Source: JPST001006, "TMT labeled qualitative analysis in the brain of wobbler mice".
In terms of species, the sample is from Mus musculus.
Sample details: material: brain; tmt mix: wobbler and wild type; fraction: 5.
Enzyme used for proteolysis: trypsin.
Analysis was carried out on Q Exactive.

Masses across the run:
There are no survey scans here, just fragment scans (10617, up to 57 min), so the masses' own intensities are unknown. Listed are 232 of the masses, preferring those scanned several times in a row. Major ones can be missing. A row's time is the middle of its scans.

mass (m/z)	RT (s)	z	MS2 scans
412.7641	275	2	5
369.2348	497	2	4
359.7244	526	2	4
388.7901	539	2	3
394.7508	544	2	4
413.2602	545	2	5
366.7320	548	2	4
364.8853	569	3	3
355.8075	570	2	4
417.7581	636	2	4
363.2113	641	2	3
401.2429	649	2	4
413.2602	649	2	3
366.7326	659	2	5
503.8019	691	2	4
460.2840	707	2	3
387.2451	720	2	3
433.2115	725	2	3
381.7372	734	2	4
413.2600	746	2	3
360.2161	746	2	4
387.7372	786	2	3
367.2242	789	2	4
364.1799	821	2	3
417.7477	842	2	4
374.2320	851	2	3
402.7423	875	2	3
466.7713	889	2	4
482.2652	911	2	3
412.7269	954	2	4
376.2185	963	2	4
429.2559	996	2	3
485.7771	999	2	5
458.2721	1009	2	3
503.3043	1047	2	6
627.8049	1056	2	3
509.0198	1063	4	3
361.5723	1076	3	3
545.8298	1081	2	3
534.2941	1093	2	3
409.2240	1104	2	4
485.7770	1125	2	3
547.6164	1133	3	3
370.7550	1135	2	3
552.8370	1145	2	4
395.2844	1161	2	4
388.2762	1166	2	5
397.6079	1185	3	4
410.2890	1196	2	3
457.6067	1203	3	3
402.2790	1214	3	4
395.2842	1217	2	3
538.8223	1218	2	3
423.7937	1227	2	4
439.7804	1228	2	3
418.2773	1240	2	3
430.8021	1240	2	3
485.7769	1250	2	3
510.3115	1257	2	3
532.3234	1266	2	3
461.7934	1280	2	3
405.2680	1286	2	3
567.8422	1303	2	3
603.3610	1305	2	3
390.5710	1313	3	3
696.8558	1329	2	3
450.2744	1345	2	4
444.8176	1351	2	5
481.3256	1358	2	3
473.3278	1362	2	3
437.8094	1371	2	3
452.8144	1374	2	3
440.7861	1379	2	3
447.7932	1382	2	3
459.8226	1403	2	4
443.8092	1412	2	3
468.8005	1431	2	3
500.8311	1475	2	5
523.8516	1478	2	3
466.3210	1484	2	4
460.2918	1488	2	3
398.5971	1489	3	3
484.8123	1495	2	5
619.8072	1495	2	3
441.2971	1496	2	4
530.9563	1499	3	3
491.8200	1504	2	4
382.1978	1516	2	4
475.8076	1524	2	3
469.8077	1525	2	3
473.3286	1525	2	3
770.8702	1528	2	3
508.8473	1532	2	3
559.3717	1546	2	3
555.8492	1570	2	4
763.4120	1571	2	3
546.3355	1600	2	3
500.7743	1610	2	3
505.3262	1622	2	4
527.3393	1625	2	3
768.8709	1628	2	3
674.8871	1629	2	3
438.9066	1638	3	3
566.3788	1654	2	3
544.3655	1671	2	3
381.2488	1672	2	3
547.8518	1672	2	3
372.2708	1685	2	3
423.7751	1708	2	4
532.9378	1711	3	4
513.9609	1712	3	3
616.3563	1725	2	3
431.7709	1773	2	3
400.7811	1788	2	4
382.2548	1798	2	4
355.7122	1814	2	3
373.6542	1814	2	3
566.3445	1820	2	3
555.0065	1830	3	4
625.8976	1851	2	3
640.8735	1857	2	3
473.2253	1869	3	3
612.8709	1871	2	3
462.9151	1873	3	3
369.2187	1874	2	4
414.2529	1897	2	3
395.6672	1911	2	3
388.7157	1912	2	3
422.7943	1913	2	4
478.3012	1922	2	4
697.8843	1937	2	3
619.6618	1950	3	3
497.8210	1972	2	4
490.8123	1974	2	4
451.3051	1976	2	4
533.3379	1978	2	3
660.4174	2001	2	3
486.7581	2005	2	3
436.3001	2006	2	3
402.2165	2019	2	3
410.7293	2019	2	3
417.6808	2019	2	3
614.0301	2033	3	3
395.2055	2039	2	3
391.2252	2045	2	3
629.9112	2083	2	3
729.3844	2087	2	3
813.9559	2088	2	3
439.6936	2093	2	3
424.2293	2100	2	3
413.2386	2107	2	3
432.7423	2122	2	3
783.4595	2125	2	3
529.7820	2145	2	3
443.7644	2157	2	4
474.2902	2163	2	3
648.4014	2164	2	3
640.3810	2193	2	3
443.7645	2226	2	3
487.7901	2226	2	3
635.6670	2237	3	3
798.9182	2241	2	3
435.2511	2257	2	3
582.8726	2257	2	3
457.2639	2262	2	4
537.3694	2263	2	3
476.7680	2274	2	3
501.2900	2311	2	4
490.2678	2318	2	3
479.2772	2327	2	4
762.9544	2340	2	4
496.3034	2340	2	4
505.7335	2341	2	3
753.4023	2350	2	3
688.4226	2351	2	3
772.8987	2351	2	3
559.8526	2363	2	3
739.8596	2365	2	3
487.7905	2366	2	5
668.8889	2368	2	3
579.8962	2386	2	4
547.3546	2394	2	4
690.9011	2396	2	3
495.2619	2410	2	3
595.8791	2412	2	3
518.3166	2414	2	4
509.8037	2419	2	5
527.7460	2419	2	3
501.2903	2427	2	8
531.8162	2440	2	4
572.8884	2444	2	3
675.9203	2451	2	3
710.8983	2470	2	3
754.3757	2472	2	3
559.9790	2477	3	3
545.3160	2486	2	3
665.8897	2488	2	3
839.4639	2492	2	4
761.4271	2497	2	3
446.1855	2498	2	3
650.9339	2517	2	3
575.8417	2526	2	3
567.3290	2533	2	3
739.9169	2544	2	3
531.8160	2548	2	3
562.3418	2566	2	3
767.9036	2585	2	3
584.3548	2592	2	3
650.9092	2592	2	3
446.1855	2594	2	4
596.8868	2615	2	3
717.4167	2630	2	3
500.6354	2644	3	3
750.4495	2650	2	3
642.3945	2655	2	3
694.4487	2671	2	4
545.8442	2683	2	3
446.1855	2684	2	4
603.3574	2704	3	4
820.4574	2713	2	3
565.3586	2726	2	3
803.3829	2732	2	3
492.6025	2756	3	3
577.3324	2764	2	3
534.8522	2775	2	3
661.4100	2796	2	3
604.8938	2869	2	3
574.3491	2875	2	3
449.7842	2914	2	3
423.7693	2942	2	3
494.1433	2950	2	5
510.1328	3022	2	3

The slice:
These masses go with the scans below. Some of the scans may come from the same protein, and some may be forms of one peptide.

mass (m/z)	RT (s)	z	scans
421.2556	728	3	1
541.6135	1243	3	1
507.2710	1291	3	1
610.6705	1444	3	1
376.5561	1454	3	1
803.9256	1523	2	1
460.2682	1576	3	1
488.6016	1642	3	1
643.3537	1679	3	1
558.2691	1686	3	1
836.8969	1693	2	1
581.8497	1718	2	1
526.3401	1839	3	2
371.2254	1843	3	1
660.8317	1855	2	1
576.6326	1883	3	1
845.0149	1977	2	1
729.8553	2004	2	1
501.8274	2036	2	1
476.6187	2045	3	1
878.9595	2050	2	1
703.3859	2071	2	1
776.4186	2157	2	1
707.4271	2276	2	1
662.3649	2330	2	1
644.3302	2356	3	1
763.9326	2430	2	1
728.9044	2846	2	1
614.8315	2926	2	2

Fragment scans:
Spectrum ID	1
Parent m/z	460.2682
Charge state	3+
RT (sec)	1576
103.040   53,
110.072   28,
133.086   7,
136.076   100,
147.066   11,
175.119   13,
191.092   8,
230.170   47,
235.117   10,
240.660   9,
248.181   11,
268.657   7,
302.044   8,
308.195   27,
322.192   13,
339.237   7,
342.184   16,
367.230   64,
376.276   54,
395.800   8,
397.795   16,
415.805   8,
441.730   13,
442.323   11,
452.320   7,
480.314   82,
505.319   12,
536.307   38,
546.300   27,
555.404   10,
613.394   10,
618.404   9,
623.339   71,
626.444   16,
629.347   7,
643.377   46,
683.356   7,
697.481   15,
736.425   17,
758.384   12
Annotated peaks: 136.08 Y immonium, 480.31 b2, 623.34 y3, 367.23 b1, 376.28 y1, 230.17 intact tag, 643.38 b3, 536.31 y2, 110.07 H immonium, 736.43 y4, 322.19 b3++, 441.73 y5-NH3++, 240.66 b2++, 268.66 y2++, 339.24 a1, 452.32 a2
Rank 1: (+229.16)-HIYLSC(+57.02)K(+229.16) [0.99]
Protein: Protein EFR3 homolog B (Efr3b, Q6ZQ18)

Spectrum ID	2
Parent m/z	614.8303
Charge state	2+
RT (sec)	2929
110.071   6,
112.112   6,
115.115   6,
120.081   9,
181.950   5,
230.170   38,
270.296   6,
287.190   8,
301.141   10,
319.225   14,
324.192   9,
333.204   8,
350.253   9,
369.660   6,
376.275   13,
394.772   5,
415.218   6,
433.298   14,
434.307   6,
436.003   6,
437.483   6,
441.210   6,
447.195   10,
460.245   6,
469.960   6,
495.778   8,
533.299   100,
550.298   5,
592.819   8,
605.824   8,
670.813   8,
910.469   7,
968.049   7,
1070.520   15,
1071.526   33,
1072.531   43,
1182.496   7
Annotated peaks: -
Rank 1: none found

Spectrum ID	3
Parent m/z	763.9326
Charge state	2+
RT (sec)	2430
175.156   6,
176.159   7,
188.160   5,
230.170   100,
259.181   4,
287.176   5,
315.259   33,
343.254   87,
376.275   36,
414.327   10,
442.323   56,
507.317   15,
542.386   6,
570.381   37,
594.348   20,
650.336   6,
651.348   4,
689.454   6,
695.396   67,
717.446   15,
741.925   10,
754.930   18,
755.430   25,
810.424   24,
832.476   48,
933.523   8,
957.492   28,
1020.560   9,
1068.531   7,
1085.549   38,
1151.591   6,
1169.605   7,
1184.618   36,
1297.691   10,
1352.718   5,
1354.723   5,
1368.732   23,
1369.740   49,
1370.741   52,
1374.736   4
Annotated peaks: 230.17 intact tag, 343.25 b1, 695.40 y4, 442.32 b2, 832.48 b5, 1085.55 y7, 570.38 b3, 376.28 y1, 1184.62 y8, 315.26 a1, 957.49 y6, 755.43 prec-NH3++, 810.42 y5, 594.35 y3, 754.93 prec-H2O++, 507.32 y2, 717.45 b4, 414.33 a2, 1020.56 b7, 933.52 b6, 1068.53 y7-NH3, 689.45 a4, 542.39 a3, 1151.59 b8
Rank 1: (+229.16)-LVQFDTSMK(+229.16) [0.99]
Protein: Mitochondrial amidoxime reducing component 2 (Mtarc2, Q922Q1)

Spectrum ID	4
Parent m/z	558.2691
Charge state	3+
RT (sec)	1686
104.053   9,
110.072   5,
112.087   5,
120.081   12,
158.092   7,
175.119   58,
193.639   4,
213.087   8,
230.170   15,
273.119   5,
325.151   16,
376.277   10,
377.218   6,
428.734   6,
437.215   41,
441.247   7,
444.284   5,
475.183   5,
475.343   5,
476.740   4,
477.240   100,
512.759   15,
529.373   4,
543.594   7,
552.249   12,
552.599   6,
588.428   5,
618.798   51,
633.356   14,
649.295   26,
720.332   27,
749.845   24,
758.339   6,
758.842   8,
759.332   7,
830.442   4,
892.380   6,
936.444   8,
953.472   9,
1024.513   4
Annotated peaks: 477.24 b6++, 175.12 y1, 618.80 b9++, 437.22 y3, 720.33 y6, 649.30 y5, 749.85 b11++, 325.15 y5++, 512.76 b7++, 230.17 intact tag, 633.36 b3-NH3, 120.08 F immonium, 953.47 b6, 104.05 M immonium, 213.09 internal PD, 936.44 b6-NH3, 158.09 y1-NH3, 892.38 y8, 552.60 prec-NH3+++, 112.09 R-NH3 immonium, 475.18 internal PDFD, 273.12 y2-NH3, 1024.51 b7, 193.64 b1++
Rank 1: (+229.16)-RYTMGDAPDFDR [0.99]
Protein: Glutathione S-transferase Mu 1 (Gstm1, P10649)

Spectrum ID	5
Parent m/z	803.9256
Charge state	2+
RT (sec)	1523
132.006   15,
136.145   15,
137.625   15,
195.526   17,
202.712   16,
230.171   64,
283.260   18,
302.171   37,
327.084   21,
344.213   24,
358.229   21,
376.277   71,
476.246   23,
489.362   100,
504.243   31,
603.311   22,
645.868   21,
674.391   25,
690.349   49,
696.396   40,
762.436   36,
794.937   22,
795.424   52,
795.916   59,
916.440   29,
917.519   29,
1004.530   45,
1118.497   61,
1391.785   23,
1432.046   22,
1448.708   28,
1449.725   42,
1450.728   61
Annotated peaks: 489.36 y2, 376.28 y1, 230.17 intact tag, 1118.50 b8, 795.42 prec-NH3++, 690.35 b4, 1004.53 y7, 504.24 b2, 916.44 b6, 917.52 y6, 674.39 y4-NH3, 344.21 b1, 476.25 a2, 794.94 prec-H2O++, 603.31 b3
Rank 1: (+229.16)-NC(+57.02)VSPESDIK(+229.16) [0.99]
Protein: Solute carrier family 22 member 23 (Slc22a23, Q3UHH2)

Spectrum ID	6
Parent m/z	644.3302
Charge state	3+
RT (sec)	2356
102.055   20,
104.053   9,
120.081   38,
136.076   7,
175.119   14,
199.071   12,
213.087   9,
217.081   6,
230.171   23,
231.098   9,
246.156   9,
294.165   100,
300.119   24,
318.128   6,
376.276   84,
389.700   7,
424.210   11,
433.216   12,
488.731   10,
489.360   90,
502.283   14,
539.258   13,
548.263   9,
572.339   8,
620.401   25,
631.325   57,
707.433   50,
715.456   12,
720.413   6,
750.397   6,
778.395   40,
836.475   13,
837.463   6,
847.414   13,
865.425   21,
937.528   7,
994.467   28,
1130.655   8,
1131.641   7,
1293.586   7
Annotated peaks: 489.36 y2, 376.28 y1, 631.33 b4, 707.43 y4, 778.40 b5, 120.08 F immonium, 994.47 b7, 620.40 y3, 300.12 internal SET-H2O, 230.17 intact tag, 865.43 b6, 102.06 E immonium, 502.28 b3, 836.48 y5, 847.41 b6-H2O, 199.07 internal SE-H2O, 104.05 M immonium, 213.09 internal ET-H2O, 231.10 internal ET, 1293.59 b10-H2O, 937.53 y6, 318.13 internal SET, 217.08 internal SE, 750.40 a5
Rank 1: (+229.16)-SANEFSETESMLK(+229.16) [0.99]
Protein: Leukotriene A-4 hydrolase (Lta4h, P24527)

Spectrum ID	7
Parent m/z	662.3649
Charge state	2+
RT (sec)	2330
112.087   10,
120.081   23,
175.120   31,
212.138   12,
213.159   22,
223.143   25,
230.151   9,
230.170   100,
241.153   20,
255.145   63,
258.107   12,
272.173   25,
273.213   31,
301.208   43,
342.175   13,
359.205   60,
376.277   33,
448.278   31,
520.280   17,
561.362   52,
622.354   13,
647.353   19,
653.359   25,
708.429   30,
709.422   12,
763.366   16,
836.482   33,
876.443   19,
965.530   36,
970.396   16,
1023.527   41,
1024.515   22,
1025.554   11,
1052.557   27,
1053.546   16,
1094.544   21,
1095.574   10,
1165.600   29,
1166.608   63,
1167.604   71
Annotated peaks: 230.17 intact tag, 255.15 y2-NH3, 359.21 y3, 561.36 b3, 301.21 b1, 1023.53 y8, 965.53 b6, 836.48 b5, 273.21 a1, 448.28 b2, 175.12 y1, 708.43 b4, 1052.56 b7, 272.17 y2, 653.36 prec-H2O++, 120.08 F immonium, 876.44 y7, 763.37 y6, 342.18 y3-NH3, 258.11 internal QE, 112.09 R-NH3 immonium
Rank 1: (+229.16)-AFLFQESPR [0.99]
Protein: Protein kinase C-binding protein NELL2 (Nell2, Q61220)

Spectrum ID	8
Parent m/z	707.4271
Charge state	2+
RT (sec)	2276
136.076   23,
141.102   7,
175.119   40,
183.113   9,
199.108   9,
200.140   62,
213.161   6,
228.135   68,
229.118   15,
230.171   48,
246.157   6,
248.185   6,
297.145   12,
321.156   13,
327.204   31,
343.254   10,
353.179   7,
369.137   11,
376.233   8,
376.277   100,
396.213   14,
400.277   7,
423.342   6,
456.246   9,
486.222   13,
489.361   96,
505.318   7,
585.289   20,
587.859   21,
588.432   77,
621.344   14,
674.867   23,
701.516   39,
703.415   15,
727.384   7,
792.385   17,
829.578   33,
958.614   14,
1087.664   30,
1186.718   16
Annotated peaks: 376.28 y1, 489.36 y2, 588.43 y3, 228.14 b2, 200.14 a2, 230.17 intact tag, 701.52 y4, 829.58 y5, 327.20 b3, 1087.66 y7, 585.29 b5, 1186.72 y8, 229.12 internal VE, 958.61 y6, 486.22 internal VEEQ, 456.25 b4, 213.16 internal IV
Rank 1: NIVEEQLVLK(+229.16) [0.99]
Protein: Complex I assembly factor ACAD9, mitochondrial (Acad9, Q8JZN5)

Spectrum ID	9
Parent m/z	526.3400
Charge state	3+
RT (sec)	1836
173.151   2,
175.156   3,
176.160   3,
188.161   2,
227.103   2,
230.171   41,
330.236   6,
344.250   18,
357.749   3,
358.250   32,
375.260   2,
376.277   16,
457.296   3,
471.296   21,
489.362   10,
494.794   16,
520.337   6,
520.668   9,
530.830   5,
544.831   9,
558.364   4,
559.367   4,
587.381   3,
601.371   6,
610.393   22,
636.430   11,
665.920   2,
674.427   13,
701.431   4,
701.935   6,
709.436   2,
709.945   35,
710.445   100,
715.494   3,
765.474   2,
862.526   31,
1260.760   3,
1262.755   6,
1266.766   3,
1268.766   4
Annotated peaks: 230.17 intact tag, 358.25 b2++, 862.53 y5, 610.39 y6++, 471.30 b4++, 376.28 y1, 636.43 y3, 489.36 y2, 520.67 prec-NH3+++, 544.83 b5++, 520.34 prec-H2O+++, 330.24 a1, 601.37 b6++, 715.49 b2, 765.47 y4
Rank 1: (+229.16)-QK(+229.16)PEFLK(+229.16) [0.99]
Protein: Glutathione S-transferase Mu 1 (Gstm1, P10649) (or a close relative)

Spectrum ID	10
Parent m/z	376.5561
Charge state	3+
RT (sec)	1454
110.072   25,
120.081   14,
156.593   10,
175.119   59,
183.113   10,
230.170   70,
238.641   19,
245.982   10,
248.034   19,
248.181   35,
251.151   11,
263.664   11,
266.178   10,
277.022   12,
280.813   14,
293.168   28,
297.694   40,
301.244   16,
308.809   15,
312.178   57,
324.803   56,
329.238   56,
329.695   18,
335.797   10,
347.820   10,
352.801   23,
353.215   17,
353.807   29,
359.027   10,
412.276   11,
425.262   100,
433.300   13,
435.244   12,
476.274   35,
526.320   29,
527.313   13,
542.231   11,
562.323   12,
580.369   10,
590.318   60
Annotated peaks: 425.26 y3, 230.17 intact tag, 590.32 b3, 175.12 y1, 312.18 y2, 329.24 b1, 476.27 b2, 526.32 b3-CH4SO, 110.07 H immonium, 301.24 a1, 562.32 a3, 412.28 b2-CH4SO, 251.15 internal LH, 156.59 y2++
Rank 1: (+229.16)-VM(+15.99)NILHR [0.99]
Protein: NADH-ubiquinone oxidoreductase 75 kDa subunit, mitochondrial (Ndufs1, Q91VD9)

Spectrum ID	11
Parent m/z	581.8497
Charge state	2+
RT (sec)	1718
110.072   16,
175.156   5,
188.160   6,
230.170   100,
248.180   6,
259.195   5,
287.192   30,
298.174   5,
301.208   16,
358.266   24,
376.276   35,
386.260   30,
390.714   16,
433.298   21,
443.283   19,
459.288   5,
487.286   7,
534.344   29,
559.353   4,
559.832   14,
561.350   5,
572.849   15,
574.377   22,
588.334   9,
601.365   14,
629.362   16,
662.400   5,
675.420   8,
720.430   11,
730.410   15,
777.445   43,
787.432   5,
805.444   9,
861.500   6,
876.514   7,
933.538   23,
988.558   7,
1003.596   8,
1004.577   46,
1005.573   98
Annotated peaks: 230.17 intact tag, 777.45 y5, 376.28 y1, 287.19 b1, 386.26 b2, 534.34 y3, 358.27 a2, 433.30 y2, 443.28 b3, 629.36 b4, 572.85 prec-H2O++, 730.41 b5, 601.37 a4, 720.43 y4, 876.51 y6, 787.43 b6, 259.20 a1
Rank 1: (+229.16)-GVGWTGK(+229.16) [0.99]
Protein: Sodium- and chloride-dependent GABA transporter 1 (Slc6a1, P31648)

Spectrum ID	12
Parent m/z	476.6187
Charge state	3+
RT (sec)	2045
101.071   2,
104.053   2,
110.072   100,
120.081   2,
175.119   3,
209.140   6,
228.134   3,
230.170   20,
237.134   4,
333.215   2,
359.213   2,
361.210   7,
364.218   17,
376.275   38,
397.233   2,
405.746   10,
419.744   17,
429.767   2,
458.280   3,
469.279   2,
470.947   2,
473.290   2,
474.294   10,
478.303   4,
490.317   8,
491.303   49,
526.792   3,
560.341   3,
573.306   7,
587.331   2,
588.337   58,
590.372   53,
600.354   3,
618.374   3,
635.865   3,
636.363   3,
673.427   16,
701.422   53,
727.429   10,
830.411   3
Annotated peaks: 110.07 H immonium, 588.34 b3, 590.37 y3, 701.42 b4, 491.30 y2, 376.28 y1, 230.17 intact tag, 364.22 y4++, 419.74 b5++, 673.43 a4, 727.43 y4, 474.29 b2, 361.21 b1, 209.14 internal HV-CO, 237.13 internal HV, 560.34 a3, 526.79 b7++, 228.13 internal LN, 469.28 b6++, 473.29 y2-H2O, 104.05 M immonium, 333.22 a1, 470.95 prec-NH3+++
Rank 1: (+229.16)-MLNIHVDK(+229.16) [0.99]
Protein: WD repeat-containing protein 47 (Wdr47, Q8CGF6)

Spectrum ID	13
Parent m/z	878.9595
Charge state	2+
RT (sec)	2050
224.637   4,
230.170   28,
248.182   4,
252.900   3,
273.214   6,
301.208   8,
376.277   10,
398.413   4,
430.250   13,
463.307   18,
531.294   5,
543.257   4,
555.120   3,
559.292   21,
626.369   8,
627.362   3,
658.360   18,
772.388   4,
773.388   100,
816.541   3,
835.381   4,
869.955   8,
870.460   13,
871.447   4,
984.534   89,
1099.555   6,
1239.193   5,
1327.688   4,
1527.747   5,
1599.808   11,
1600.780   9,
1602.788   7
Annotated peaks: 773.39 b5, 984.53 y6, 230.17 intact tag, 559.29 b3, 658.36 b4, 463.31 y2, 870.46 prec-H2O++ iso1, 430.25 b2, 376.28 y1, 626.37 y3, 301.21 b1, 869.96 prec-H2O++, 1099.56 y7, 273.21 a1, 531.29 a3
Rank 1: (+229.16)-AEEVDPNFYSK(+229.16) [0.99]
Protein: Regulator of microtubule dynamics protein 1 (Rmdn1, Q9DCV4)

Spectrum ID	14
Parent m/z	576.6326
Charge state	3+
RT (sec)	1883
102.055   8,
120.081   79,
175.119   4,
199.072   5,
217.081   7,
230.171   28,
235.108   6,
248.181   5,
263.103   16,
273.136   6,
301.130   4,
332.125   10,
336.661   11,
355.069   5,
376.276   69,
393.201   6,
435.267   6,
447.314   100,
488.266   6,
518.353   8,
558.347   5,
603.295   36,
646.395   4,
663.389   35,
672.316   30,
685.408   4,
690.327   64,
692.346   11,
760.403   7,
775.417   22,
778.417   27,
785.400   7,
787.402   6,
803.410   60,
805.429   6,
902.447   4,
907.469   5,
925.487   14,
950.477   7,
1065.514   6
Annotated peaks: 447.31 y2, 120.08 F immonium, 376.28 y1, 690.33 b5, 803.41 b6, 603.30 b4, 663.39 y4, 672.32 b5-H2O, 230.17 intact tag, 778.42 y5, 775.42 a6, 263.10 internal FD, 925.49 y6, 102.06 E immonium, 217.08 internal SE, 950.48 b7, 785.40 b6-H2O, 760.40 y5-H2O, 1065.51 b8, 235.11 internal FD-CO, 488.27 b3, 558.35 y3-H2O, 199.07 internal SE-H2O, 907.47 y6-H2O
Rank 1: (+229.16)-GSNDSIFDSEAK(+229.16) [0.99]
Protein: Cytoplasmic phosphatidylinositol transfer protein 1 (Pitpnc1, Q8K4R4)

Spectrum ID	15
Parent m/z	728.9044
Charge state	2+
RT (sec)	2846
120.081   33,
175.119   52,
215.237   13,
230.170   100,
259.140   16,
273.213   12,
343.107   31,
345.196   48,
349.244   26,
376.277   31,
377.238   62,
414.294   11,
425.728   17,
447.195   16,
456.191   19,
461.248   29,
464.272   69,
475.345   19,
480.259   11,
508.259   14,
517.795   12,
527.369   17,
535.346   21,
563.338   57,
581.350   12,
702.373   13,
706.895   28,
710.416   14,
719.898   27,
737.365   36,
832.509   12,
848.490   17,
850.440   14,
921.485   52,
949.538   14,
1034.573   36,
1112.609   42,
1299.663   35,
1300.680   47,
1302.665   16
Annotated peaks: 230.17 intact tag, 921.49 b7, 175.12 y1, 345.20 b1, 1112.61 y10, 1034.57 b8, 737.37 b5, 120.08 F immonium, 719.90 prec-H2O++, 848.49 y8, 259.14 y2-NH3, 949.54 y9, 508.26 b2, 850.44 b6, 480.26 a2
Rank 1: (+229.16)-DYTGALALFTR [0.99]
Protein: 40-kDa huntingtin-associated protein (F8a1, Q00558)

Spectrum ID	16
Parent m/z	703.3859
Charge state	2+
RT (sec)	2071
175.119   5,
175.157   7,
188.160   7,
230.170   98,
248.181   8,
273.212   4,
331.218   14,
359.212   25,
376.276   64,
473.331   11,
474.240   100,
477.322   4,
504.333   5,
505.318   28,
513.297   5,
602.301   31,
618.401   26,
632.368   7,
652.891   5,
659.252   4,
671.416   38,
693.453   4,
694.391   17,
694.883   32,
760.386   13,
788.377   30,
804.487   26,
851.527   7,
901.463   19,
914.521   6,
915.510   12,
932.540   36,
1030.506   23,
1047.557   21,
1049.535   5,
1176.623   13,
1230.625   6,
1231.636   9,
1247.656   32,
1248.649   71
Annotated peaks: 474.24 b2, 230.17 intact tag, 376.28 y1, 932.54 y5, 694.88 prec-NH3++, 602.30 b3, 788.38 b4, 505.32 y2, 618.40 y3, 804.49 y4, 359.21 b1, 1030.51 b6, 1047.56 y6, 901.46 b5, 694.39 prec-H2O++, 331.22 a1, 760.39 a4, 915.51 y5-NH3, 914.52 y5-H2O
Rank 1: (+229.16)-EDQWLEK(+229.16) [0.99]
Protein: Neural cell adhesion molecule 2 (Ncam2, O35136)

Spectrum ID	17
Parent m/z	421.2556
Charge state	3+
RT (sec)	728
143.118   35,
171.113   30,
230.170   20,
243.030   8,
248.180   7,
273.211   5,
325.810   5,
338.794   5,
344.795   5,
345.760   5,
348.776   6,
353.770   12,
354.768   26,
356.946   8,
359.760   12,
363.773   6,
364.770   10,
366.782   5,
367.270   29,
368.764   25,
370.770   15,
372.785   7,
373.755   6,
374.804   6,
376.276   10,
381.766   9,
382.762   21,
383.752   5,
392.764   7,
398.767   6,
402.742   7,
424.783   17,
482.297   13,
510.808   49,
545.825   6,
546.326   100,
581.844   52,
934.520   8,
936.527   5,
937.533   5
Annotated peaks: -
Rank 1: no confident match

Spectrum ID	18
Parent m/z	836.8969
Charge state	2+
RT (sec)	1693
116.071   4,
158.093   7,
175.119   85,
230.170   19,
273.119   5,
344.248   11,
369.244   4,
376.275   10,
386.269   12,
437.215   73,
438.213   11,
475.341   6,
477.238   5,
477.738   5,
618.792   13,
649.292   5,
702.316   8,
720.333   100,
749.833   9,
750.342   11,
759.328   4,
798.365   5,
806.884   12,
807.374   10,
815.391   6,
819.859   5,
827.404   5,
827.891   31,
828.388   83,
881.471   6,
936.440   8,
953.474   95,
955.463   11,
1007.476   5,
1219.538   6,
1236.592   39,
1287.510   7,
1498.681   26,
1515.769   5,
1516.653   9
The same neutral mass as scan 4, in a different charge state and at about the same time. Shared peaks include scan 4's b6, b6++, b9++, b11++, y1, y3, y5 and y6.
Annotated peaks: 720.33 y6, 953.47 b6, 175.12 y1, 828.39 prec-NH3++, 437.22 y3, 1236.59 b9, 827.89 prec-H2O++, 1498.68 b11, 230.17 intact tag, 618.79 b9++, 386.27 b1, 750.34 b11++ iso1, 749.83 b11++, 702.32 y6-H2O, 936.44 b6-NH3, 1287.51 y11, 158.09 y1-NH3, 1219.54 b9-NH3, 477.74 b6++ iso1, 1007.48 b7-NH3, 649.29 y5, 477.24 b6++, 273.12 y2-NH3
Rank 1: (+229.16)-RYTMGDAPDFDR [0.90]
Protein: Glutathione S-transferase Mu 1 (Gstm1, P10649)

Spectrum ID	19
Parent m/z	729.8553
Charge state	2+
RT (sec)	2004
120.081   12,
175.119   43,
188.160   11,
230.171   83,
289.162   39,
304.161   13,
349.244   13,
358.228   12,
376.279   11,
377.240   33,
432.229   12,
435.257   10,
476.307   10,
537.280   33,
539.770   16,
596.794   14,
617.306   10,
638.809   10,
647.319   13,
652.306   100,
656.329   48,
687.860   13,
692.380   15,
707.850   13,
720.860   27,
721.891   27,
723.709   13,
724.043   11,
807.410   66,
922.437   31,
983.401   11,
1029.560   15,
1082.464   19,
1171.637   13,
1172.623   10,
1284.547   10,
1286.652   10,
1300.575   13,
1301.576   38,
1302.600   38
Annotated peaks: 652.31 y5, 230.17 intact tag, 807.41 b5, 377.24 b1, 537.28 y4, 922.44 b6, 720.86 prec-H2O++, 539.77 b7++, 692.38 b4, 596.79 b8++, 349.24 a1, 647.32 b9++, 120.08 F immonium, 983.40 y8, 476.31 b2, 638.81 b9-NH3++
Rank 1: (+229.16)-FVSEDDRNTF [0.99]
Protein: Heat shock 70 kDa protein 4 (Hspa4, Q61316)

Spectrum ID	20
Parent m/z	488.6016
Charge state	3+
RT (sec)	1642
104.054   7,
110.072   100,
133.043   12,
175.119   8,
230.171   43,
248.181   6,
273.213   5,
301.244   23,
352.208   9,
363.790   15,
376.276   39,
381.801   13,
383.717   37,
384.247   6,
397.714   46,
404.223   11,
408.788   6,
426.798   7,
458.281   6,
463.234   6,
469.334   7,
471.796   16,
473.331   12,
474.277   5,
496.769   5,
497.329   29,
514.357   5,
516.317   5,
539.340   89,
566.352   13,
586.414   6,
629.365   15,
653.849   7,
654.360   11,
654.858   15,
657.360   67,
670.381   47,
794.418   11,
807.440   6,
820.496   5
Annotated peaks: 110.07 H immonium, 539.34 y2, 657.36 b4, 670.38 y3, 397.71 b5++, 230.17 intact tag, 376.28 y1, 497.33 b3, 629.37 a4, 133.04 C(cam) immonium, 404.22 y4++, 794.42 b5, 469.33 a3, 104.05 M immonium, 463.23 b6++, 807.44 y4, 384.25 b2
Rank 1: (+229.16)-PGLC(+57.02)HMYK(+229.16) [0.99]
Protein: Isoform 4 of Myelin basic protein (Mbp, P04370-4)

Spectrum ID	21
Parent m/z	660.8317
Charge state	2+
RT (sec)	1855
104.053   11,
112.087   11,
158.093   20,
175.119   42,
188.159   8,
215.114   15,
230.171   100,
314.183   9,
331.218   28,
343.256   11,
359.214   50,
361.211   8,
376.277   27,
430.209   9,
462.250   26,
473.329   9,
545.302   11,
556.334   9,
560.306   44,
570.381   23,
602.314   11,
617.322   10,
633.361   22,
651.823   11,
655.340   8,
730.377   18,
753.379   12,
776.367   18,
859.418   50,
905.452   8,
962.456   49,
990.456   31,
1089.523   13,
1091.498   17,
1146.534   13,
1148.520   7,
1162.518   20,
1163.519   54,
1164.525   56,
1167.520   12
Annotated peaks: 230.17 intact tag, 359.21 b1, 859.42 b5, 962.46 y8, 175.12 y1, 990.46 b6, 331.22 a1, 462.25 y4, 158.09 y1-NH3, 776.37 y7, 730.38 b4, 215.11 y2-NH3, 1146.53 b8, 1089.52 b7, 602.31 b3, 651.82 prec-H2O++, 104.05 M immonium, 112.09 R-NH3 immonium, 314.18 y3-NH3
Rank 1: (+229.16)-EWGQEMVGR [0.99]
Protein: Synaptic vesicle 2-related protein (Svop, Q8BFT9)

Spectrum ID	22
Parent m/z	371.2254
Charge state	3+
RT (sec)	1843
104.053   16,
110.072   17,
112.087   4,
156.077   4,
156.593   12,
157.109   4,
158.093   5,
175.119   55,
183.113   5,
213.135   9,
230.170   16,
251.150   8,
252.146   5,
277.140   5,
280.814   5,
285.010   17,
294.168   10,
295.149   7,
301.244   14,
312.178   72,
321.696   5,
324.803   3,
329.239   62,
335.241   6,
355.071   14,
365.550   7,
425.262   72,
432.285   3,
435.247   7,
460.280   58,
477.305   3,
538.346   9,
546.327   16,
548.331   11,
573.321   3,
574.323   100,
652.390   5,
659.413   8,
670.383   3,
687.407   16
Relative to scan 10, this peptide measures about 15.99 Da lighter. Recurring here: scan 10's b1, y1, y2, y2++ and y3. Moved by the same mass: scan 10's b2 to 460.28, b3 to 574.32.
Annotated peaks: 574.32 b3, 312.18 y2, 425.26 y3, 329.24 b1, 460.28 b2, 175.12 y1, 110.07 H immonium, 230.17 intact tag, 687.41 b4, 104.05 M immonium, 546.33 a3, 301.24 a1, 156.59 y2++, 294.17 y2-H2O, 538.35 y4, 213.14 y3++, 251.15 internal LH, 659.41 a4, 295.15 y2-NH3, 365.55 prec-NH3+++, 158.09 y1-NH3, 652.39 y5, 112.09 R-NH3 immonium, 157.11 y1-H2O, 670.38 b4-NH3, 432.29 a2
Rank 1: (+229.16)-VMNILHR [0.99]
Protein: NADH-ubiquinone oxidoreductase 75 kDa subunit, mitochondrial (Ndufs1, Q91VD9)

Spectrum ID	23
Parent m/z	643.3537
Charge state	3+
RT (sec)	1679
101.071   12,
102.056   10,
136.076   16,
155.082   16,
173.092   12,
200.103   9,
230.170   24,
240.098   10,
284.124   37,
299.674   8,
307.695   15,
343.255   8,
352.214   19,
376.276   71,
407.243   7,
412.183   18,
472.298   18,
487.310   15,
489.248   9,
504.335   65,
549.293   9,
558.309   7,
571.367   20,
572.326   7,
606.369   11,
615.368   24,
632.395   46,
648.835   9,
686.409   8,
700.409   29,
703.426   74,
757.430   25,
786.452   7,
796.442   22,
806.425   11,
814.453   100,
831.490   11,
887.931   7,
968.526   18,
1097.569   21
Annotated peaks: 814.45 b6, 703.43 y4, 376.28 y1, 504.34 y2, 632.40 y3, 284.12 internal PGE, 700.41 b4, 757.43 b5, 615.37 y3-NH3, 230.17 intact tag, 796.44 b6-H2O, 1097.57 b9, 571.37 b3, 968.53 b8, 472.30 b2, 412.18 internal PGEQ, 155.08 internal GP, 487.31 y2-NH3, 101.07 Q immonium, 831.49 y5, 102.06 E immonium, 200.10 internal QA, 549.29 y8-NH3++, 343.26 b1, 686.41 y4-NH3, 786.45 a6
Rank 1: (+229.16)-LEVEGGPGEQAQQK(+229.16) [0.99]
Protein: Transcription elongation factor A protein-like 5 (Tceal5, Q8CCT4)

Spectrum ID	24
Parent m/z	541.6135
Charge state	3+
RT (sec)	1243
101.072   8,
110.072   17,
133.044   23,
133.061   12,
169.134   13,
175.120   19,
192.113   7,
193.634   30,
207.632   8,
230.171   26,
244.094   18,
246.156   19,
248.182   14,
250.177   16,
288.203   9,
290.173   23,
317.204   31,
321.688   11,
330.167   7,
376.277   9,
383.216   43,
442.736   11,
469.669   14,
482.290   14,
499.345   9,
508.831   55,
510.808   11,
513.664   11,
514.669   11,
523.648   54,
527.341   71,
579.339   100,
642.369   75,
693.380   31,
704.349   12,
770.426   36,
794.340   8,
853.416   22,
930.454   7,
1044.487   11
Annotated peaks: 579.34 y5, 642.37 b4, 527.34 b3, 383.22 y3, 770.43 b5, 317.20 b1, 693.38 y6, 230.17 intact tag, 133.04 C(cam) immonium, 290.17 y5++, 853.42 y7, 246.16 y2, 175.12 y1, 244.09 internal DQ, 110.07 H immonium, 482.29 y4, 1044.49 b7, 499.35 a3, 101.07 Q immonium, 930.45 b6, 192.11 y3++
Rank 1: (+229.16)-SPIDQC(+57.02)NPVHAR [0.99]
Protein: Protein cornichon homolog 3 (Cnih3, Q6ZWS4)

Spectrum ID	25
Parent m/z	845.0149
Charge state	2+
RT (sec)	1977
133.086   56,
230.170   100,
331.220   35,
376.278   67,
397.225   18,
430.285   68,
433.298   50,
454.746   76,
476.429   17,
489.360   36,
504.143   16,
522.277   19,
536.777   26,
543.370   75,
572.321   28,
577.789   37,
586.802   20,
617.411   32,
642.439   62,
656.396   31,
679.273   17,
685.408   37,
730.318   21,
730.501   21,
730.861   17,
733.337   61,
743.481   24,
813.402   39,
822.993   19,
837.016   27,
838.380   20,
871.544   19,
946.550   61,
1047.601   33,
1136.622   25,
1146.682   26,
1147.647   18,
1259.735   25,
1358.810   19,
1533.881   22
Annotated peaks: 230.17 intact tag, 543.37 b3, 430.29 b2, 376.28 y1, 642.44 b4, 946.55 y8, 433.30 y2, 331.22 b1, 1047.60 y9, 1146.68 y10, 1259.74 y11, 743.48 b5, 1358.81 y12, 871.54 b7
Rank 1: (+229.16)-TVIVTGANTGIGK(+229.16) [0.99]
Protein: Retinol dehydrogenase 13 (Rdh13, Q8CEE7)

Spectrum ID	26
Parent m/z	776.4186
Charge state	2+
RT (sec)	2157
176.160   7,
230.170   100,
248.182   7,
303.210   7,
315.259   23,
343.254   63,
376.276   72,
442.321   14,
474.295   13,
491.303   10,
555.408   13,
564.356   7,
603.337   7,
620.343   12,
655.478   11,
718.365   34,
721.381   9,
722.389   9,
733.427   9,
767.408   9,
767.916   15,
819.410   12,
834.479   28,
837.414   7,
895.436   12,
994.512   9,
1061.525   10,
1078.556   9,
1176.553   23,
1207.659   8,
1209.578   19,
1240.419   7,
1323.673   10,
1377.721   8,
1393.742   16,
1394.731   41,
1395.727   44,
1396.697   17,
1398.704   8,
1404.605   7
Annotated peaks: 230.17 intact tag, 376.28 y1, 343.25 b1, 718.37 b4, 834.48 y5, 1176.55 b8, 315.26 a1, 1209.58 y8, 767.92 prec-NH3++, 474.30 b2, 620.34 y3, 819.41 b5, 491.30 y2, 1061.53 b7, 767.41 prec-H2O++, 733.43 y4, 1078.56 y7, 603.34 b3
Rank 1: (+229.16)-IMEDTIEDK(+229.16) [0.99]
Protein: Syntaxin-binding protein 1 (Stxbp1, O08599)

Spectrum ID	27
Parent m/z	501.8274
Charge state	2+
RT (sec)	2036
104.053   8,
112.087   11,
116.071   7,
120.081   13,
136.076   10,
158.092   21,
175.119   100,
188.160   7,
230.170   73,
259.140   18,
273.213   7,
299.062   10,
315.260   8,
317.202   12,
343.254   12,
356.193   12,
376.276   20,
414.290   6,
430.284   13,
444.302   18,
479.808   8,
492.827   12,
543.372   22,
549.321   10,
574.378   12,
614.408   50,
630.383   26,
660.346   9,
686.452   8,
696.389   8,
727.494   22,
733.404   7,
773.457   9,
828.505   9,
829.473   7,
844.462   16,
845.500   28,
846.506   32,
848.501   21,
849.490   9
Annotated peaks: 175.12 y1, 230.17 intact tag, 614.41 b4, 543.37 b3, 727.49 b5, 158.09 y1-NH3, 259.14 y2-NH3, 430.28 b2, 317.20 b1, 492.83 prec-H2O++, 112.09 R-NH3 immonium, 686.45 y6
Rank 1: (+229.16)-SLLAITR [0.75] / (+229.16)-SLLALTR [0.10] / (+229.16)-SLIALTR [0.10]
Leucine and isoleucine cannot be told apart here.
Protein: Autophagy-related protein 13 (Atg13, Q91YI1) (or a close relative)

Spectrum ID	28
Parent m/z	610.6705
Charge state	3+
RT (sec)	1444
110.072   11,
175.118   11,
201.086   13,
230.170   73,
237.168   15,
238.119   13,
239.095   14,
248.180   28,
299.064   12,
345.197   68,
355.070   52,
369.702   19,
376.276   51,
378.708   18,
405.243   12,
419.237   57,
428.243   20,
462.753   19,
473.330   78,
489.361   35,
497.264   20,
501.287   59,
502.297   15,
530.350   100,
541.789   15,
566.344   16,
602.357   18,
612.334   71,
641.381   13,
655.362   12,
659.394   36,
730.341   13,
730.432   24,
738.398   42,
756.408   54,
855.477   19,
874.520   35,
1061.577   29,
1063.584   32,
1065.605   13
Annotated peaks: 530.35 y3, 473.33 y2, 230.17 intact tag, 501.29 b3, 756.41 b6, 376.28 y1, 738.40 b6-H2O, 659.39 y4, 730.43 y5, 855.48 b7, 237.17 y2++, 201.09 internal EA, 641.38 y4-H2O, 655.36 b5
Rank 1: (+229.16)-AEAPGTVSSAAEGPK(+229.16) [0.99]
Protein: NudC domain-containing protein 3 (Nudcd3, Q8R1N4)

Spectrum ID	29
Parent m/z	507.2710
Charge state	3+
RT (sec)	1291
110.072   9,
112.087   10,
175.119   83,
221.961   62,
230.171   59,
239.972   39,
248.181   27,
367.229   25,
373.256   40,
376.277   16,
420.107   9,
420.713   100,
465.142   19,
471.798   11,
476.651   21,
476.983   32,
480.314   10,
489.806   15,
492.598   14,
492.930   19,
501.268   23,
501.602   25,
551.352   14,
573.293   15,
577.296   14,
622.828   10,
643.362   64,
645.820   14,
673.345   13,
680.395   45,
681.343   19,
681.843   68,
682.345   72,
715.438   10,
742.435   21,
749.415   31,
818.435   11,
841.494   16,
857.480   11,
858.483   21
Annotated peaks: 420.71 y7++, 175.12 y1, 230.17 intact tag, 680.40 b4, 501.60 prec-NH3+++, 367.23 b1, 501.27 prec-H2O+++, 573.29 b8++, 577.30 y10++, 551.35 b3, 673.35 b10++, 480.31 b2, 622.83 b9++, 112.09 R-NH3 immonium, 110.07 H immonium
Rank 1: (+229.16)-HIAEVSQEVTR, carrying a sodium ion in place of a proton (+21.982 Da) at an undetermined site [0.90]
Protein: Syntaxin-binding protein 1 (Stxbp1, O08599)

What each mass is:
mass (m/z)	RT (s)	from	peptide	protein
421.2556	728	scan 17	unlabelled	-
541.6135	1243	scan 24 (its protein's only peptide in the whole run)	(+229.16)-SPIDQC(+57.02)NPVHAR	Cnih3 (rests on one peptide)
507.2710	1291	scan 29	(+229.16)-HIAEVSQEVTR with a sodium ion in place of a proton (+21.982 Da) (unlocalised)	Stxbp1
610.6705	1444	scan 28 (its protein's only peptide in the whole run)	(+229.16)-AEAPGTVSSAAEGPK(+229.16)	Nudcd3 (rests on one peptide)
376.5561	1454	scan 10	(+229.16)-VM(+15.99)NILHR	Ndufs1
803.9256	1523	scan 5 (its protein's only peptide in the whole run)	(+229.16)-NC(+57.02)VSPESDIK(+229.16)	Slc22a23 (rests on one peptide)
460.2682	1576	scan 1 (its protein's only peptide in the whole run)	(+229.16)-HIYLSC(+57.02)K(+229.16)	Efr3b (rests on one peptide)
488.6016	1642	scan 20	(+229.16)-PGLC(+57.02)HMYK(+229.16)	Mbp
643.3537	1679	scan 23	(+229.16)-LEVEGGPGEQAQQK(+229.16)	Tceal5
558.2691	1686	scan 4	(+229.16)-RYTMGDAPDFDR	Gstm1
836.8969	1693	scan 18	(+229.16)-RYTMGDAPDFDR	Gstm1
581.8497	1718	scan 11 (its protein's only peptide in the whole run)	(+229.16)-GVGWTGK(+229.16)	Slc6a1 (rests on one peptide)
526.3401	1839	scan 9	(+229.16)-QK(+229.16)PEFLK(+229.16)	Gstm1 (or a close relative)
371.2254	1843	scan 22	(+229.16)-VMNILHR	Ndufs1
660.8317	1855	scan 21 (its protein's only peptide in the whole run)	(+229.16)-EWGQEMVGR	Svop (rests on one peptide)
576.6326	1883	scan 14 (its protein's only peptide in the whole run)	(+229.16)-GSNDSIFDSEAK(+229.16)	Pitpnc1 (rests on one peptide)
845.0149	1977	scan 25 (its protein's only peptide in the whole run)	(+229.16)-TVIVTGANTGIGK(+229.16)	Rdh13 (rests on one peptide)
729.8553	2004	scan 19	(+229.16)-FVSEDDRNTF	Hspa4
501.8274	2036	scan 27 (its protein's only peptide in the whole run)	(+229.16)-SLLAITR (I or L uncertain)	Atg13 (or a close relative) (rests on one peptide)
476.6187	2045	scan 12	(+229.16)-MLNIHVDK(+229.16)	Wdr47
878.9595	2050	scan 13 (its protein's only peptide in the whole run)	(+229.16)-AEEVDPNFYSK(+229.16)	Rmdn1 (rests on one peptide)
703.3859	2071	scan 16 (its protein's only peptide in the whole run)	(+229.16)-EDQWLEK(+229.16)	Ncam2 (rests on one peptide)
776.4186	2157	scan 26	(+229.16)-IMEDTIEDK(+229.16)	Stxbp1
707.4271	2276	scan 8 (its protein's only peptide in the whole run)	NIVEEQLVLK(+229.16)	Acad9 (rests on one peptide)
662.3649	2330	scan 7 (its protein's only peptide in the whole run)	(+229.16)-AFLFQESPR	Nell2 (rests on one peptide)
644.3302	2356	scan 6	(+229.16)-SANEFSETESMLK(+229.16)	Lta4h
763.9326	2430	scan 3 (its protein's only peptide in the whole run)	(+229.16)-LVQFDTSMK(+229.16)	Mtarc2 (rests on one peptide)
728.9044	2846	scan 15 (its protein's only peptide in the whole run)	(+229.16)-DYTGALALFTR	F8a1 (rests on one peptide)
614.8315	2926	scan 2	unlabelled	-

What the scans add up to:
- Scans 4, 9 and 18: 2 peptides of Glutathione S-transferase Mu 1 (Gstm1, P10649). These scans cover residues 32-43 and 123-129 of its 218 residues. 1 of the peptides could also come from a close relative.
- Scans 26 and 29: 2 peptides of Syntaxin-binding protein 1 (Stxbp1, O08599). These scans cover residues 295-305 and 485-493 of its 594 residues.